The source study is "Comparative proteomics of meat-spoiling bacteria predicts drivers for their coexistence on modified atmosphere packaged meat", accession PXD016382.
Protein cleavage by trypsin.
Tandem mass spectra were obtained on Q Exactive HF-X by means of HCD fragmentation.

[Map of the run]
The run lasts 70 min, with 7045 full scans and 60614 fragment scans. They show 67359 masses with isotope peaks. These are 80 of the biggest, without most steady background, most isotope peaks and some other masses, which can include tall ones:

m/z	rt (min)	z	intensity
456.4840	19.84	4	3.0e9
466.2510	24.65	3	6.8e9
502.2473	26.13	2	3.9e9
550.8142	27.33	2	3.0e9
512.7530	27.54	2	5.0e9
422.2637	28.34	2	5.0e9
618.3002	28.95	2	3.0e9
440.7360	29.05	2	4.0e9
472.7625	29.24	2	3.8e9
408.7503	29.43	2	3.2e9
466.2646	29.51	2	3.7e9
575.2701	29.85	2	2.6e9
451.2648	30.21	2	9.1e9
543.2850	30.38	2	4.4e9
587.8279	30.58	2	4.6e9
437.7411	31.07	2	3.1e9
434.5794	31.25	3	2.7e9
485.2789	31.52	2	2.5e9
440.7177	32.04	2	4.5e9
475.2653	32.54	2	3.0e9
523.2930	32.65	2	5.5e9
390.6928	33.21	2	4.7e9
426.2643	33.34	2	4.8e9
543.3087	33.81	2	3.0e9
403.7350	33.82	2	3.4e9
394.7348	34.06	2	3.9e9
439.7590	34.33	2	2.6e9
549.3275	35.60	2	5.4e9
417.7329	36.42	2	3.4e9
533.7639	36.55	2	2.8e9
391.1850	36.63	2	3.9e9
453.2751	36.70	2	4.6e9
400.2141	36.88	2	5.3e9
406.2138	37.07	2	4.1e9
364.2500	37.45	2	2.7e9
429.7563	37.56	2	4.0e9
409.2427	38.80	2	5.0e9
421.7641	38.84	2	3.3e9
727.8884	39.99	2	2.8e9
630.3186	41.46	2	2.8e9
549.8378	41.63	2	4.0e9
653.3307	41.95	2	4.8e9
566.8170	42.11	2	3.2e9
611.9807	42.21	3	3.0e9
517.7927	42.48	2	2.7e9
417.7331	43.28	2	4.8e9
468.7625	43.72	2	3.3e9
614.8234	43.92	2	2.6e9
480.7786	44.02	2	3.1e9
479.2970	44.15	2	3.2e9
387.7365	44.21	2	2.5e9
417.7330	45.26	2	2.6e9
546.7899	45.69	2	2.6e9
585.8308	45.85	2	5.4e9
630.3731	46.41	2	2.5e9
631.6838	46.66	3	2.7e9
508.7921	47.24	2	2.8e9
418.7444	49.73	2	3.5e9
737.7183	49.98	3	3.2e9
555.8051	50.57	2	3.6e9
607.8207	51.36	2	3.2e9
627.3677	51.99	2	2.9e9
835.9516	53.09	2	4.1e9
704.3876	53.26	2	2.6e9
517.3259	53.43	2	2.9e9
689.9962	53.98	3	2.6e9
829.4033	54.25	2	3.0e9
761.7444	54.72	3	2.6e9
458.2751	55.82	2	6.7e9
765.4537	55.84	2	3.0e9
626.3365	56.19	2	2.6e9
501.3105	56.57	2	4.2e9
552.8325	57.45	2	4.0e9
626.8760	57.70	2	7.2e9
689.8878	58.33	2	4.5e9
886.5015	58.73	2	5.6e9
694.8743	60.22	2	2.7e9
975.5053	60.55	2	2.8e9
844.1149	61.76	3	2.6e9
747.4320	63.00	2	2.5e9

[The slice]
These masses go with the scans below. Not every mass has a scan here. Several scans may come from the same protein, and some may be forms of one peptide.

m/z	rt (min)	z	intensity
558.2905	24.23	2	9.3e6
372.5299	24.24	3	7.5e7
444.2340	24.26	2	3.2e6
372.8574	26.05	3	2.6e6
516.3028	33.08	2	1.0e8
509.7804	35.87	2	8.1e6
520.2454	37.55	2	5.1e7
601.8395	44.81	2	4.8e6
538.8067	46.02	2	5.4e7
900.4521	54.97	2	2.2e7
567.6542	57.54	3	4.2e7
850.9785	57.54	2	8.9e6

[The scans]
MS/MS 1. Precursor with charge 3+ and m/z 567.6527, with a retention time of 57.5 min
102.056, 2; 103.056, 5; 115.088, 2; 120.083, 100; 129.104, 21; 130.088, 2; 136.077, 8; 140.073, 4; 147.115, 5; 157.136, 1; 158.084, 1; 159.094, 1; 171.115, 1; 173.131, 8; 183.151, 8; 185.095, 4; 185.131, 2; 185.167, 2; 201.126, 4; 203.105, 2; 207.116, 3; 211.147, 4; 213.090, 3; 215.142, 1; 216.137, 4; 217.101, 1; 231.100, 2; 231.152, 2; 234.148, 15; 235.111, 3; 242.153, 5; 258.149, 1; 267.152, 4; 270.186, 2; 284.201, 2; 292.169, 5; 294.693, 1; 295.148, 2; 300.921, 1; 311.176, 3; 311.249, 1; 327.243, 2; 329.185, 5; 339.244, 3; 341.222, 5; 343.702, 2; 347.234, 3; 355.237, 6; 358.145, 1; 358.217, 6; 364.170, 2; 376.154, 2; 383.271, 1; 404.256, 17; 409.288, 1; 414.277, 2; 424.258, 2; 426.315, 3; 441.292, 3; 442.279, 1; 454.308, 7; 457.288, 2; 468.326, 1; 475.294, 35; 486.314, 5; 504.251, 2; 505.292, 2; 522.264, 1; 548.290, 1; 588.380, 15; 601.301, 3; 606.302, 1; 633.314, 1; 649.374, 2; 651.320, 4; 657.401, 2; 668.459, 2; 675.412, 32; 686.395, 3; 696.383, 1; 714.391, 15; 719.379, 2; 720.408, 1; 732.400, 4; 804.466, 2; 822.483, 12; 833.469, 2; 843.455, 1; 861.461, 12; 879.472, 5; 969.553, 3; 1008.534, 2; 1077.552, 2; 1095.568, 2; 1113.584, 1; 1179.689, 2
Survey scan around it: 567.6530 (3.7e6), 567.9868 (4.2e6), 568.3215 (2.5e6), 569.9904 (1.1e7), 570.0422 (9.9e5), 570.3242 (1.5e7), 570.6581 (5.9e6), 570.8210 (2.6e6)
Candidate: ETYKPIFFSIAGLSK
Reliability: very high
Protein: dihydroorotate oxidase (fumarate) (C122C_0626, A0ABP2B1V3)
Peaks accounted for:
a1: 102.056
immonium F: 120.083
y1-H2O: 129.104
y1-NH3: 130.088
immonium Y: 136.077
y1: 147.115
internal-IA-CO: 157.136
internal-GL: 171.115
internal-SI-CO: 173.131
internal-PI-CO: 183.151
internal-IA: 185.131
internal-SI: 201.126
a2: 203.105
internal-FS-CO: 207.116
internal-PI: 211.147
b2-H2O: 213.090
y2-H2O: 216.137
internal-FS-H2O: 217.101
b2: 231.100
y2: 234.148
internal-FS: 235.111
internal-IAG: 242.153
internal-GLS: 258.149
internal-FF-CO: 267.152
internal-YK: 292.169
y6^2: 294.693
internal-FF: 295.148
internal-SIAG: 329.185
internal-KPI: 339.244
y3: 347.234
internal-IAGL: 355.237
internal-PIF: 358.217
b3-H2O: 376.154
y4: 404.256
y5-H2O: 457.288
y5: 475.294
internal-KPIF: 486.314
b4-H2O: 504.251
b4: 522.264
b9-H2O^2: 548.290
y6: 588.380
b5-H2O: 601.301
y7-H2O: 657.401
y7: 675.412
b6-H2O: 714.391
b6: 732.400
y8-H2O: 804.466
y8: 822.483
b7-H2O: 861.461
b7: 879.472
y9: 969.553
b8-H2O: 1008.534
b9-H2O: 1095.568
b9: 1113.584
y11: 1179.689

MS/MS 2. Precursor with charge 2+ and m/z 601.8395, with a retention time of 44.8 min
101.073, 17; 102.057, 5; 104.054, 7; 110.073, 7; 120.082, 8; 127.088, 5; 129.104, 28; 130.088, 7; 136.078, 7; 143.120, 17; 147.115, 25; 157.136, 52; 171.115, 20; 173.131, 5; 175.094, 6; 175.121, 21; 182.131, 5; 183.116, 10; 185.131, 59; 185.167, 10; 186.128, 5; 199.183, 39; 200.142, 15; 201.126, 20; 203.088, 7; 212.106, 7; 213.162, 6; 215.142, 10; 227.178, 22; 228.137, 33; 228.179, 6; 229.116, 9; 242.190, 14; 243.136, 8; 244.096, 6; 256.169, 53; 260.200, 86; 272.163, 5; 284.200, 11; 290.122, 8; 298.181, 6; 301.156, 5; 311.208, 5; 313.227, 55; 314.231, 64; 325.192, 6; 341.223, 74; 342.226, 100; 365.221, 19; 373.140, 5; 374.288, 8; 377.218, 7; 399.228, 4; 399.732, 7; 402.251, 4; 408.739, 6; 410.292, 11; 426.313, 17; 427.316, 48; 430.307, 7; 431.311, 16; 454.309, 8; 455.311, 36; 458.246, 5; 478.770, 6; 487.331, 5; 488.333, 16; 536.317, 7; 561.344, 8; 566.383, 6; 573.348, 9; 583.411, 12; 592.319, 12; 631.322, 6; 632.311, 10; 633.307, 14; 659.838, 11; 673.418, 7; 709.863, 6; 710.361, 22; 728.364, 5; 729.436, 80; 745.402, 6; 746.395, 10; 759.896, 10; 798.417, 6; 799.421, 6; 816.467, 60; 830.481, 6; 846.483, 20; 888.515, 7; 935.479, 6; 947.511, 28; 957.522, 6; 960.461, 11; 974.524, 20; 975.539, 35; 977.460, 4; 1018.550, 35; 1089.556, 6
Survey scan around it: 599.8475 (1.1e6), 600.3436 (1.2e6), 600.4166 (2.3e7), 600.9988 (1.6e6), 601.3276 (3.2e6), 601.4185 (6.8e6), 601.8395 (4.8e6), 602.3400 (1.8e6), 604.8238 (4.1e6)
Candidate: ALAMSPAAITTR
Reliability: very high
Protein: ABC transporter permease (C122C_1637, A0A9Q3SXW3)
Peaks accounted for:
immonium M: 104.054
a2: 157.136
y1: 175.121
b2: 185.131
b3: 256.169
internal-AMS: 290.122
y7^2: 365.221
y3: 377.218
y8-H2O^2: 399.732
y8^2: 408.739
y5: 561.344
y7: 729.436
y8: 816.467
y9: 947.511
y10: 1018.550

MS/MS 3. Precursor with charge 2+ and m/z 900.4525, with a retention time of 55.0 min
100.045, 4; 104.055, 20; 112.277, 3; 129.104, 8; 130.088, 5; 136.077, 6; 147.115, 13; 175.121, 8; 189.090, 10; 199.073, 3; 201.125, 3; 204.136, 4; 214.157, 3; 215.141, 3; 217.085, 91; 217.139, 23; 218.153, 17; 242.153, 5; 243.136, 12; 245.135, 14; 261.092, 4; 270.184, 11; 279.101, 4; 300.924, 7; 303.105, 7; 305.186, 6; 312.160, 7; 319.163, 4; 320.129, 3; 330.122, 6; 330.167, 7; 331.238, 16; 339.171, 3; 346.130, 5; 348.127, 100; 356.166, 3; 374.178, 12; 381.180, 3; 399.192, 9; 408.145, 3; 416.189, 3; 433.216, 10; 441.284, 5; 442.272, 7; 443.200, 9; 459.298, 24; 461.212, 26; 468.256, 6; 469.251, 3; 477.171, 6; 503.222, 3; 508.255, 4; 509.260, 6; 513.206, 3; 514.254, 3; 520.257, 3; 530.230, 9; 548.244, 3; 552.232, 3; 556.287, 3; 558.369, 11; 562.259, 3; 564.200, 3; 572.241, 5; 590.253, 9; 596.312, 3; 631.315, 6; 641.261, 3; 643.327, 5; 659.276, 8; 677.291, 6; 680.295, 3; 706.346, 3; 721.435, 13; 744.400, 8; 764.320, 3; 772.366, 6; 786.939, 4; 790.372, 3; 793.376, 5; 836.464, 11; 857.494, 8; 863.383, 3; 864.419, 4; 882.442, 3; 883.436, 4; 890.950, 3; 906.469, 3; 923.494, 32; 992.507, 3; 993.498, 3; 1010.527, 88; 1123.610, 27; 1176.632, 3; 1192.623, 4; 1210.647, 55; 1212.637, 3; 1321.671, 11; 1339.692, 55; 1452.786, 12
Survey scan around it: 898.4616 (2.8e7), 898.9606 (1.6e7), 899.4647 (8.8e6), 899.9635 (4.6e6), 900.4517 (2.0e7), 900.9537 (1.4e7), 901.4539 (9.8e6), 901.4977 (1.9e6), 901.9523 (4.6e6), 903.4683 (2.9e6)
Candidate: SEMIESLSSDYVQLAK
Reliability: very high
Protein: ABC transporter permease (C122C_1637, A0A9Q3SXW3)
Peaks accounted for:
immonium M: 104.055
y1-H2O: 129.104
y1-NH3: 130.088
immonium Y: 136.077
y1: 147.115
a2: 189.090
b2-H2O: 199.073
y2-NH3: 201.125
internal-QL-CO: 214.157
internal-IE-CO: 215.141
b2: 217.085
internal-MI-CO: 217.139
y2: 218.153
internal-QL: 242.153
internal-IE: 243.136
internal-MI: 245.135
internal-EM: 261.092
internal-DY: 279.101
a3: 320.129
y3: 331.238
b3: 348.127
internal-EMI-H2O: 356.166
internal-EMI: 374.178
a4: 433.216
y4-H2O: 441.284
y4-NH3: 442.272
b4-H2O: 443.200
y4: 459.298
b4: 461.212
internal-EMIE: 503.222
y5: 558.369
a5: 562.259
b5-H2O: 572.241
b5: 590.253
b6-H2O: 659.276
b6: 677.291
y6: 721.435
b7-H2O: 772.366
b7: 790.372
y7: 836.464
y8-NH3: 906.469
y8: 923.494
y9-NH3: 993.498
y9: 1010.527
y10: 1123.610
y11: 1210.647
y12-H2O: 1321.671
y12: 1339.692
y13: 1452.786

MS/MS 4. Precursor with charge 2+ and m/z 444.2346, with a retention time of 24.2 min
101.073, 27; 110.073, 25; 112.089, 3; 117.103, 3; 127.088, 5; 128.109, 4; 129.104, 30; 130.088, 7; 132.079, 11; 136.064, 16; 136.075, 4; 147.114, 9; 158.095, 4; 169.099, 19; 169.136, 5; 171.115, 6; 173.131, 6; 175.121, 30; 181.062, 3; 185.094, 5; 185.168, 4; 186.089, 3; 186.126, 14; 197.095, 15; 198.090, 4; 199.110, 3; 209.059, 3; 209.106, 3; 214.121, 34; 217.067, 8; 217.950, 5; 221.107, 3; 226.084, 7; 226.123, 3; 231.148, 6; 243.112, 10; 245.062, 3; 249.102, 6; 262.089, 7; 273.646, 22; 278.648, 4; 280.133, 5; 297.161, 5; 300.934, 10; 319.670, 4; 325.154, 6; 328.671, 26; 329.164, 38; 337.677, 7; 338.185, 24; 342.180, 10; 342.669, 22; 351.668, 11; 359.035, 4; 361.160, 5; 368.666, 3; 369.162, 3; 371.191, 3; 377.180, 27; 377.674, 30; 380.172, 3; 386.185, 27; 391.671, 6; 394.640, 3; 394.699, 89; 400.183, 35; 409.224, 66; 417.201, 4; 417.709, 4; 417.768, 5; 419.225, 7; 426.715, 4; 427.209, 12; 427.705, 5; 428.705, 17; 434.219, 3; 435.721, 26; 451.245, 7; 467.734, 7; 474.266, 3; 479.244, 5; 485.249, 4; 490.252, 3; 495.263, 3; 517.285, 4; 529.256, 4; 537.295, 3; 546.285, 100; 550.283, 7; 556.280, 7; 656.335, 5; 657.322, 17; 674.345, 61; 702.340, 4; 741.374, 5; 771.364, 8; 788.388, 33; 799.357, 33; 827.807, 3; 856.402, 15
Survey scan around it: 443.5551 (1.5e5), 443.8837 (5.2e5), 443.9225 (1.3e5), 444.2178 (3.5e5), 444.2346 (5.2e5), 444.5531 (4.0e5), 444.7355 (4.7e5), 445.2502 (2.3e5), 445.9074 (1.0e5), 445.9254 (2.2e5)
Candidate: VNQHAYR
Reliability: very high
Protein: ABC transporter permease (C122C_1637, A0A9Q3SXW3)
Peaks accounted for:
immonium Q: 101.073
immonium H: 110.073
immonium R-NH3: 112.089
immonium Y: 136.075
y1-NH3: 158.095
y1: 175.121
a2: 186.126
b2-NH3: 197.095
internal-HA: 209.106
b2: 214.121
internal-NQ: 243.112
y4^2: 273.646
b3-NH3: 325.154
y5-NH3^2: 329.164
y5^2: 337.677
y2: 338.185
b3: 342.180
internal-NQH: 380.172
y6-NH3^2: 386.185
y6^2: 394.699
y3: 409.224
prec-NH3^2: 435.721
a4: 451.245
b4: 479.244
y4-NH3: 529.256
y4: 546.285
b5: 550.283
y5-NH3: 657.322
y5: 674.345
y6-NH3: 771.364
y6: 788.388

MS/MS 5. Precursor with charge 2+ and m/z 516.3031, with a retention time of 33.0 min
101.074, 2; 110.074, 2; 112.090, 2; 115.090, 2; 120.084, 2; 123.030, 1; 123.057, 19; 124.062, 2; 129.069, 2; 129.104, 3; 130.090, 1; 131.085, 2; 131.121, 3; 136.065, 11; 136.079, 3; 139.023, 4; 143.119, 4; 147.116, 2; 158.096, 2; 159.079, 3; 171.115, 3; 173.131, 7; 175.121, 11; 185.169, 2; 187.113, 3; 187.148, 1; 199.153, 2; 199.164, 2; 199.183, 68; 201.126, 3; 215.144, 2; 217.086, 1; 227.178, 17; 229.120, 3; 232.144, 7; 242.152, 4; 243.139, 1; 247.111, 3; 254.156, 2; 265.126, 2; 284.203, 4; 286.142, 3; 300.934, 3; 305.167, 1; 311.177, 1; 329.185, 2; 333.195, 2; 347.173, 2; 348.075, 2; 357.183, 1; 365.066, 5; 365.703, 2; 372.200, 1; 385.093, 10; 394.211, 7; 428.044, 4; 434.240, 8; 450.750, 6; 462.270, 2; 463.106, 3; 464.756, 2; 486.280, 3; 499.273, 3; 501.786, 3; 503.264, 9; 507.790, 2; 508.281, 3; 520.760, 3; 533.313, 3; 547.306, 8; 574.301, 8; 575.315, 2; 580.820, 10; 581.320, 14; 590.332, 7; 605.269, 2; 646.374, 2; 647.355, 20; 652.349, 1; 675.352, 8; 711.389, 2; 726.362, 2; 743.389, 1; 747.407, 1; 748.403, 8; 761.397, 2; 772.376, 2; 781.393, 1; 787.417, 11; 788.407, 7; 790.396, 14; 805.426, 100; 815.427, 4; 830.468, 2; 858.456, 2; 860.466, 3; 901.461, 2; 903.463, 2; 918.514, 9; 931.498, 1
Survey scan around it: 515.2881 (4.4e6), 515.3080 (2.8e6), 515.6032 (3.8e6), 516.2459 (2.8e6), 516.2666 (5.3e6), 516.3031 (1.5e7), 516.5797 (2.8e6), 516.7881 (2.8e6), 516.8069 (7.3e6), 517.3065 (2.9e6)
Candidate: IIGTGGVTTGR
Reliability: very high
Protein: dihydroorotate oxidase (fumarate) (C122C_0626, A0ABP2B1V3)
Peaks accounted for:
internal-GT-CO: 131.085
internal-IG-CO: 143.119
y1-NH3: 158.096
internal-GT: 159.079
internal-IG: 171.115
internal-VT-CO: 173.131
y1: 175.121
a2: 199.183
internal-VT: 201.126
b2: 227.178
y2: 232.144
b3: 284.203
internal-IGTG: 329.185
y3: 333.195
y8-H2O^2: 365.703
y9-H2O^2: 394.211
y4: 434.240
y10-H2O^2: 450.750
prec-NH3^2: 507.790
y5: 533.313
y6: 590.332
y7: 647.355
y8: 748.403
y9-H2O: 787.417
y9-NH3: 788.407
y9: 805.426
y10: 918.514
Apparently also in the isolation window: GALDTAGVDGR (2+), giving b2 129.069, b3 242.152, y3 347.173, b4 357.183, y5 503.264, y6 574.301, y7 675.352, y9 903.463

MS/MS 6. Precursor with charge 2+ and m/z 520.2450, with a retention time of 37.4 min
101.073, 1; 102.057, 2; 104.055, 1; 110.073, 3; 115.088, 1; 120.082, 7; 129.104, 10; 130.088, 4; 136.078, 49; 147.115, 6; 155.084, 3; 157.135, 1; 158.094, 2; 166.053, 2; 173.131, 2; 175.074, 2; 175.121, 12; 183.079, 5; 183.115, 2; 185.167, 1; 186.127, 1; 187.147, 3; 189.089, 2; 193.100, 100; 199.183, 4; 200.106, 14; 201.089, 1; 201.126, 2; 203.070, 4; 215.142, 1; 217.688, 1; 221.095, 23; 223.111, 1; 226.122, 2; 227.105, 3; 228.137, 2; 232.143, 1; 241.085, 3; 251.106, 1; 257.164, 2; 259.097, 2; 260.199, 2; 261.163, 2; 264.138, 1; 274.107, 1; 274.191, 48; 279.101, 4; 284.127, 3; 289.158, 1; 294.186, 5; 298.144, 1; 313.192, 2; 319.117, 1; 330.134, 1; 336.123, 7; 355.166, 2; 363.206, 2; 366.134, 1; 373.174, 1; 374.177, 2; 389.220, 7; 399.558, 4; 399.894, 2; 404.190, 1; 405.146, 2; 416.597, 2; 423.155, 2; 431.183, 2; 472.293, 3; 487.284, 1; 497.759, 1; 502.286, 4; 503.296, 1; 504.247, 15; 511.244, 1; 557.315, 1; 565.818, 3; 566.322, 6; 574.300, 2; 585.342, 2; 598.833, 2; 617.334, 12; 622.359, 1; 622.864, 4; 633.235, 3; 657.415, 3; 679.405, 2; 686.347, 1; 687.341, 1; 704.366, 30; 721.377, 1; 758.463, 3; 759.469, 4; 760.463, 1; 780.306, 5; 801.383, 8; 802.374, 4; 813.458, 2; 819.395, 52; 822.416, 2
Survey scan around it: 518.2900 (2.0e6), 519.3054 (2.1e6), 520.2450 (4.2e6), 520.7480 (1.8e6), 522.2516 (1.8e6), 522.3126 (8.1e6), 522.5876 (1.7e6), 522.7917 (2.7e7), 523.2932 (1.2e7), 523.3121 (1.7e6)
Candidate: GYDSLDDVR
Reliability: very high
Protein: dihydroorotate oxidase (fumarate) (C122C_0626, A0ABP2B1V3)
Peaks accounted for:
immonium Y: 136.078
y1-NH3: 158.094
internal-SL-CO: 173.131
internal-DS-CO: 175.074
y1: 175.121
internal-SL-H2O: 183.115
a2: 193.100
internal-SL: 201.126
internal-DS: 203.070
b2: 221.095
internal-YD-CO: 251.106
y2-NH3: 257.164
y2: 274.191
internal-YD: 279.101
internal-DDV: 330.134
b3: 336.123
internal-YDS: 366.134
y3: 389.220
b4-H2O: 405.146
b4: 423.155
internal-DSLD: 431.183
y4: 504.247
prec-H2O^2: 511.244
y5: 617.334
y6-NH3: 687.341
y6: 704.366
y7-H2O: 801.383
y7-NH3: 802.374
y7: 819.395

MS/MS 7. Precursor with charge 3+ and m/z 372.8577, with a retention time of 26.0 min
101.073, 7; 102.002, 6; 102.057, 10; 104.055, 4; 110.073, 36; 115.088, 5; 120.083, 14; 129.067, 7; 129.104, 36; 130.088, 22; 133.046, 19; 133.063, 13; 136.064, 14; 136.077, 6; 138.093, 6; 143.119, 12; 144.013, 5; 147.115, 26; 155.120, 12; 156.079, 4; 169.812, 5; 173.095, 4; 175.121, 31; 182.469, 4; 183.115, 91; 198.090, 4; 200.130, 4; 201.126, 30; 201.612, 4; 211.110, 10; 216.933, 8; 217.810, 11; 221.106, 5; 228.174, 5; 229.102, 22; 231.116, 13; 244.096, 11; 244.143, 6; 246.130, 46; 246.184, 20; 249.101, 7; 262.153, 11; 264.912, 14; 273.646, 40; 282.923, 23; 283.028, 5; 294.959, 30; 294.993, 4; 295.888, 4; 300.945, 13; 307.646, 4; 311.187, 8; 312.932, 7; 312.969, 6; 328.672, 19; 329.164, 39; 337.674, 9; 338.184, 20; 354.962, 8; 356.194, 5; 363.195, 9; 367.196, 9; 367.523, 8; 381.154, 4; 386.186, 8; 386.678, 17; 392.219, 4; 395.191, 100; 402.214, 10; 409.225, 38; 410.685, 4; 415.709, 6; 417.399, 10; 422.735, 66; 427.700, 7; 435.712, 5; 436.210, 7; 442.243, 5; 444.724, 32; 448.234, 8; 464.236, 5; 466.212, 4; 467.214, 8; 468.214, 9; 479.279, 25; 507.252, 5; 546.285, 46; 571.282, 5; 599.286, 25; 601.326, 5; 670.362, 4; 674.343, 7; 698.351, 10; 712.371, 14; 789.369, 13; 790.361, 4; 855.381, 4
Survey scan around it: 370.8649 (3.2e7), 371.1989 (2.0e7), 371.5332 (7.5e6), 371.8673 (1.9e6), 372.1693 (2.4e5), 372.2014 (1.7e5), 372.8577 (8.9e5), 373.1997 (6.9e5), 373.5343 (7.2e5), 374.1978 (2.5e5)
Compared with scan 4, the neutral mass is about 229.10 Da heavier. The peaks in common include scan 4's y1, y2, y3, y4, y4^2, y5 and y5^2. Shifted by that mass: that scan's b3 to 571.282 (b5 here).
Candidate: EVVN[+0.9840]QHAYR
Reliability: very high
Protein: ABC transporter permease (C122C_1637, A0A9Q3SXW3)
Peaks accounted for:
immonium Q: 101.073
a1: 102.057
immonium H: 110.073
immonium Y: 136.077
y1: 175.121
a2: 201.126
b2-H2O: 211.110
y4^2: 273.646
y5-NH3^2: 329.164
y5^2: 337.674
y2: 338.184
internal-N[+0.9840]QH: 381.154
y6-NH3^2: 386.678
y6^2: 395.191
y3: 409.225
y7-NH3^2: 436.210
y7^2: 444.724
y4: 546.285
b5: 571.282
y5: 674.343
y6: 789.369

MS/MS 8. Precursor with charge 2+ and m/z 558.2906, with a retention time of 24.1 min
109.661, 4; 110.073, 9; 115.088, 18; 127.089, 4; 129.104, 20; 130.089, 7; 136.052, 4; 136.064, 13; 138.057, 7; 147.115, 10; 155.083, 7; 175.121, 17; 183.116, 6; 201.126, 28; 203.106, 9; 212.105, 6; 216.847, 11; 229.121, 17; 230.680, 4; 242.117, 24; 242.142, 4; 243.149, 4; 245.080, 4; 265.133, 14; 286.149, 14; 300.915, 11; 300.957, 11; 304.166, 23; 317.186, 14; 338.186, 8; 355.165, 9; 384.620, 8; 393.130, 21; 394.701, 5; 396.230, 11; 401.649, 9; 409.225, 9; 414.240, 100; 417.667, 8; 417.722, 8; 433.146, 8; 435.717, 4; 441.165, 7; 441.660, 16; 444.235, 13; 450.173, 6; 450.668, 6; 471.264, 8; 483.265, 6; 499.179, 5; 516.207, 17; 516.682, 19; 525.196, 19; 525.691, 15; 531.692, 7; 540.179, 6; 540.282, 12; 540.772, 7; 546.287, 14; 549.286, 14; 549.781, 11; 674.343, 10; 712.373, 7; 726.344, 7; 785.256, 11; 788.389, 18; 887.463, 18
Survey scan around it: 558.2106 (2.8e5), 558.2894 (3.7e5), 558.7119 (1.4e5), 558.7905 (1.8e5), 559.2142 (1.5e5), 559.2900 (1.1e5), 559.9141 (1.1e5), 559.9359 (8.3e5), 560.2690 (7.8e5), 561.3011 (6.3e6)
Compared with scan 7, the neutral mass is about 0.98 Da lighter. Recurring here: scan 7's y1, y2, y3, y4 and y5. Moved by the same mass, divided by the ion's charge: that scan's y6 to 788.389, y6^2 to 394.701, y7^2 to 444.235.
Candidate: EVVNQHAYR
Reliability: very high
Protein: ABC transporter permease (C122C_1637, A0A9Q3SXW3)
Peaks accounted for:
immonium H: 110.073
y1: 175.121
a2: 201.126
b2: 229.121
y4-NH3^2: 265.133
y2: 338.186
y6^2: 394.701
y3: 409.225
y7-NH3^2: 435.717
y7^2: 444.235
y4: 546.287
prec-H2O^2: 549.286
prec-NH3^2: 549.781
y5: 674.343
y6: 788.389
y7: 887.463

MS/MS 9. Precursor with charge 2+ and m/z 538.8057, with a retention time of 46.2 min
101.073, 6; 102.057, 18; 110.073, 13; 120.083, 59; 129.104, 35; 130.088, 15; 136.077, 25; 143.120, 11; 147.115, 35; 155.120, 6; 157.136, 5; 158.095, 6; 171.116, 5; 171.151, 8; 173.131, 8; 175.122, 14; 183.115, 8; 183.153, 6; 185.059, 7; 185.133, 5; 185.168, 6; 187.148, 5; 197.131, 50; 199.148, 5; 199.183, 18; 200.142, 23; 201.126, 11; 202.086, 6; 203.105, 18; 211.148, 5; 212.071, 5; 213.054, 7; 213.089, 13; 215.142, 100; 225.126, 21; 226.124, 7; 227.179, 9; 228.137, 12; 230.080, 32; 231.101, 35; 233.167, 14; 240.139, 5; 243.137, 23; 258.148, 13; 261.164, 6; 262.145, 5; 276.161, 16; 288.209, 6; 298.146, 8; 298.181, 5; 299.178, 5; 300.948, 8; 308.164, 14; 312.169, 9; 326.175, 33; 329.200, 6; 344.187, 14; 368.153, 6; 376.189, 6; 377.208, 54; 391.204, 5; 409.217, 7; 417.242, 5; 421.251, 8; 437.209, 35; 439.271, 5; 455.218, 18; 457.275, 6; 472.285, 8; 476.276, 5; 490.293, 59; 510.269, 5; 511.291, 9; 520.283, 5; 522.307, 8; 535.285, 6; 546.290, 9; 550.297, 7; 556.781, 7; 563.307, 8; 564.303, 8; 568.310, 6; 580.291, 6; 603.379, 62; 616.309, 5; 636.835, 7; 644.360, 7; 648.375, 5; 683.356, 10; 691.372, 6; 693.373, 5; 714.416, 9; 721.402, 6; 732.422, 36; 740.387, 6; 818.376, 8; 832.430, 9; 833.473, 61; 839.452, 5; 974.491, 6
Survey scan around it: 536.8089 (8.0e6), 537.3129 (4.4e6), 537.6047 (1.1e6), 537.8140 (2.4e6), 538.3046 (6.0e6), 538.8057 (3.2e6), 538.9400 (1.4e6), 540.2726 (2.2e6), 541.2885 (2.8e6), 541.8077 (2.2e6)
Candidate: ELTEILTEK as its M+1 isotope
Reliability: very high
Protein: dihydroorotate oxidase (fumarate) (C122C_0626, A0ABP2B1V3)
Peaks accounted for:
a1: 102.057
y1-H2O: 129.104
y1-NH3: 130.088
y1: 147.115
internal-IL-CO: 199.183
internal-TE-CO: 203.105
internal-TE-H2O: 213.089
a2: 215.142
b2-H2O: 225.126
internal-IL: 227.179
internal-TE: 231.101
b2: 243.137
y2-H2O: 258.148
y2: 276.161
b3-H2O: 326.175
b3: 344.187
y3: 377.208
y7^2: 417.242
b4-H2O: 455.218
internal-LTEI: 457.275
y4-H2O: 472.285
y4: 490.293
b5-H2O: 568.310
y5: 603.379
y6-H2O: 714.416
y6: 732.422
y7: 833.473

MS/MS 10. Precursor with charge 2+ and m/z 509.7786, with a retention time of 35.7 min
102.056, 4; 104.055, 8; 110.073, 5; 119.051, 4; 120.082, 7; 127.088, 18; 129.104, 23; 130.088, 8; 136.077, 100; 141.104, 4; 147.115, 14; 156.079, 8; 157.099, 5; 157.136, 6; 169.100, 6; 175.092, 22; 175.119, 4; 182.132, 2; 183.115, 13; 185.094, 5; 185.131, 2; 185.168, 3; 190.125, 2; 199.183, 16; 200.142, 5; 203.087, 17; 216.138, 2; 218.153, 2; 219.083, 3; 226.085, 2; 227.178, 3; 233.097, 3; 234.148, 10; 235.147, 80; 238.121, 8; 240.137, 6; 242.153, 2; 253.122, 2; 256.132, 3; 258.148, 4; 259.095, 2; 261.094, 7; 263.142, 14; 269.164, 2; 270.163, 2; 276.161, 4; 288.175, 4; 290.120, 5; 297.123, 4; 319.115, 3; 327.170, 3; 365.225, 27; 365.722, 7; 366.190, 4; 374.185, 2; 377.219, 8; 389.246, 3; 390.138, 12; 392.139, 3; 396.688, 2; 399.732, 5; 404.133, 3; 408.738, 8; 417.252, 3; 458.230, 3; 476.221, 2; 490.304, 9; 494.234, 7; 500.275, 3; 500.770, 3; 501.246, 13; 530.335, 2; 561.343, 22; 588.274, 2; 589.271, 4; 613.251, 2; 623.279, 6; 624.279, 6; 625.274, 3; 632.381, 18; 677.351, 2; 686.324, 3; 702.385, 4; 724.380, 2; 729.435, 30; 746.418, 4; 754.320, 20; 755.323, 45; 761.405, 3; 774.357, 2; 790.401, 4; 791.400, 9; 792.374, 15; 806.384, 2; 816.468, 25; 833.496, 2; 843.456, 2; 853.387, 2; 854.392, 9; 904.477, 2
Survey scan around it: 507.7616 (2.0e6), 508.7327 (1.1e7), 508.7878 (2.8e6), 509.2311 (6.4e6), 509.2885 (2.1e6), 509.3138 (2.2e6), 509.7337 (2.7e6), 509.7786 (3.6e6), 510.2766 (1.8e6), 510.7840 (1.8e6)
Against scan 2, the neutral mass is about 184.12 Da lighter. Recurring here: scan 2's y1, y3, y5, y7, y7^2, y8 and y8^2.
Candidate: AMSPAAITTR
Reliability: very high
Protein: ABC transporter permease (C122C_1637, A0A9Q3SXW3)
Peaks accounted for:
immonium M: 104.055
a2: 175.092
y1: 175.119
b2: 203.087
internal-SPA-H2O: 238.121
internal-PAA: 240.137
internal-SPA: 256.132
b3: 290.120
internal-SPAA: 327.170
y7^2: 365.225
y3: 377.219
y8-H2O^2: 399.732
y8^2: 408.738
y4: 490.304
prec-H2O^2: 500.770
y5: 561.343
y6: 632.381
y7: 729.435
y8: 816.468

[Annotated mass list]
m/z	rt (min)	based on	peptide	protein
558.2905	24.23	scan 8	EVVNQHAYR	ABC transporter permease (A0A9Q3SXW3)
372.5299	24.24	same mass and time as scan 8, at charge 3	EVVNQHAYR	ABC transporter permease (A0A9Q3SXW3)
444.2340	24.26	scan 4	VNQHAYR	ABC transporter permease (A0A9Q3SXW3)
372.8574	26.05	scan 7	EVVN[+0.9840]QHAYR	ABC transporter permease (A0A9Q3SXW3)
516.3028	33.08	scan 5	IIGTGGVTTGR	dihydroorotate oxidase (fumarate) (A0ABP2B1V3)
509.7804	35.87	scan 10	AMSPAAITTR	ABC transporter permease (A0A9Q3SXW3)
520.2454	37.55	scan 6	GYDSLDDVR	dihydroorotate oxidase (fumarate) (A0ABP2B1V3)
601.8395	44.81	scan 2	ALAMSPAAITTR	ABC transporter permease (A0A9Q3SXW3)
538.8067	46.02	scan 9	ELTEILTEK as its M+1 isotope	dihydroorotate oxidase (fumarate) (A0ABP2B1V3)
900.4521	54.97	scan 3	SEMIESLSSDYVQLAK	ABC transporter permease (A0A9Q3SXW3)
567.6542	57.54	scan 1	ETYKPIFFSIAGLSK	dihydroorotate oxidase (fumarate) (A0ABP2B1V3)
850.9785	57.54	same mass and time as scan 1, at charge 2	ETYKPIFFSIAGLSK	dihydroorotate oxidase (fumarate) (A0ABP2B1V3)

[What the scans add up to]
- Scans 1, 5, 6 and 9: 4 peptides of dihydroorotate oxidase (fumarate) (C122C_0626, A0ABP2B1V3). These scans cover residues 91-105, 245-255 and 288-305 of its 312 residues.
- Scans 2, 3, 4, 7, 8 and 10: 5 peptides of ABC transporter permease (C122C_1637, A0A9Q3SXW3). These scans cover residues 178-189, 193-208 and 216-224 of its 305 residues.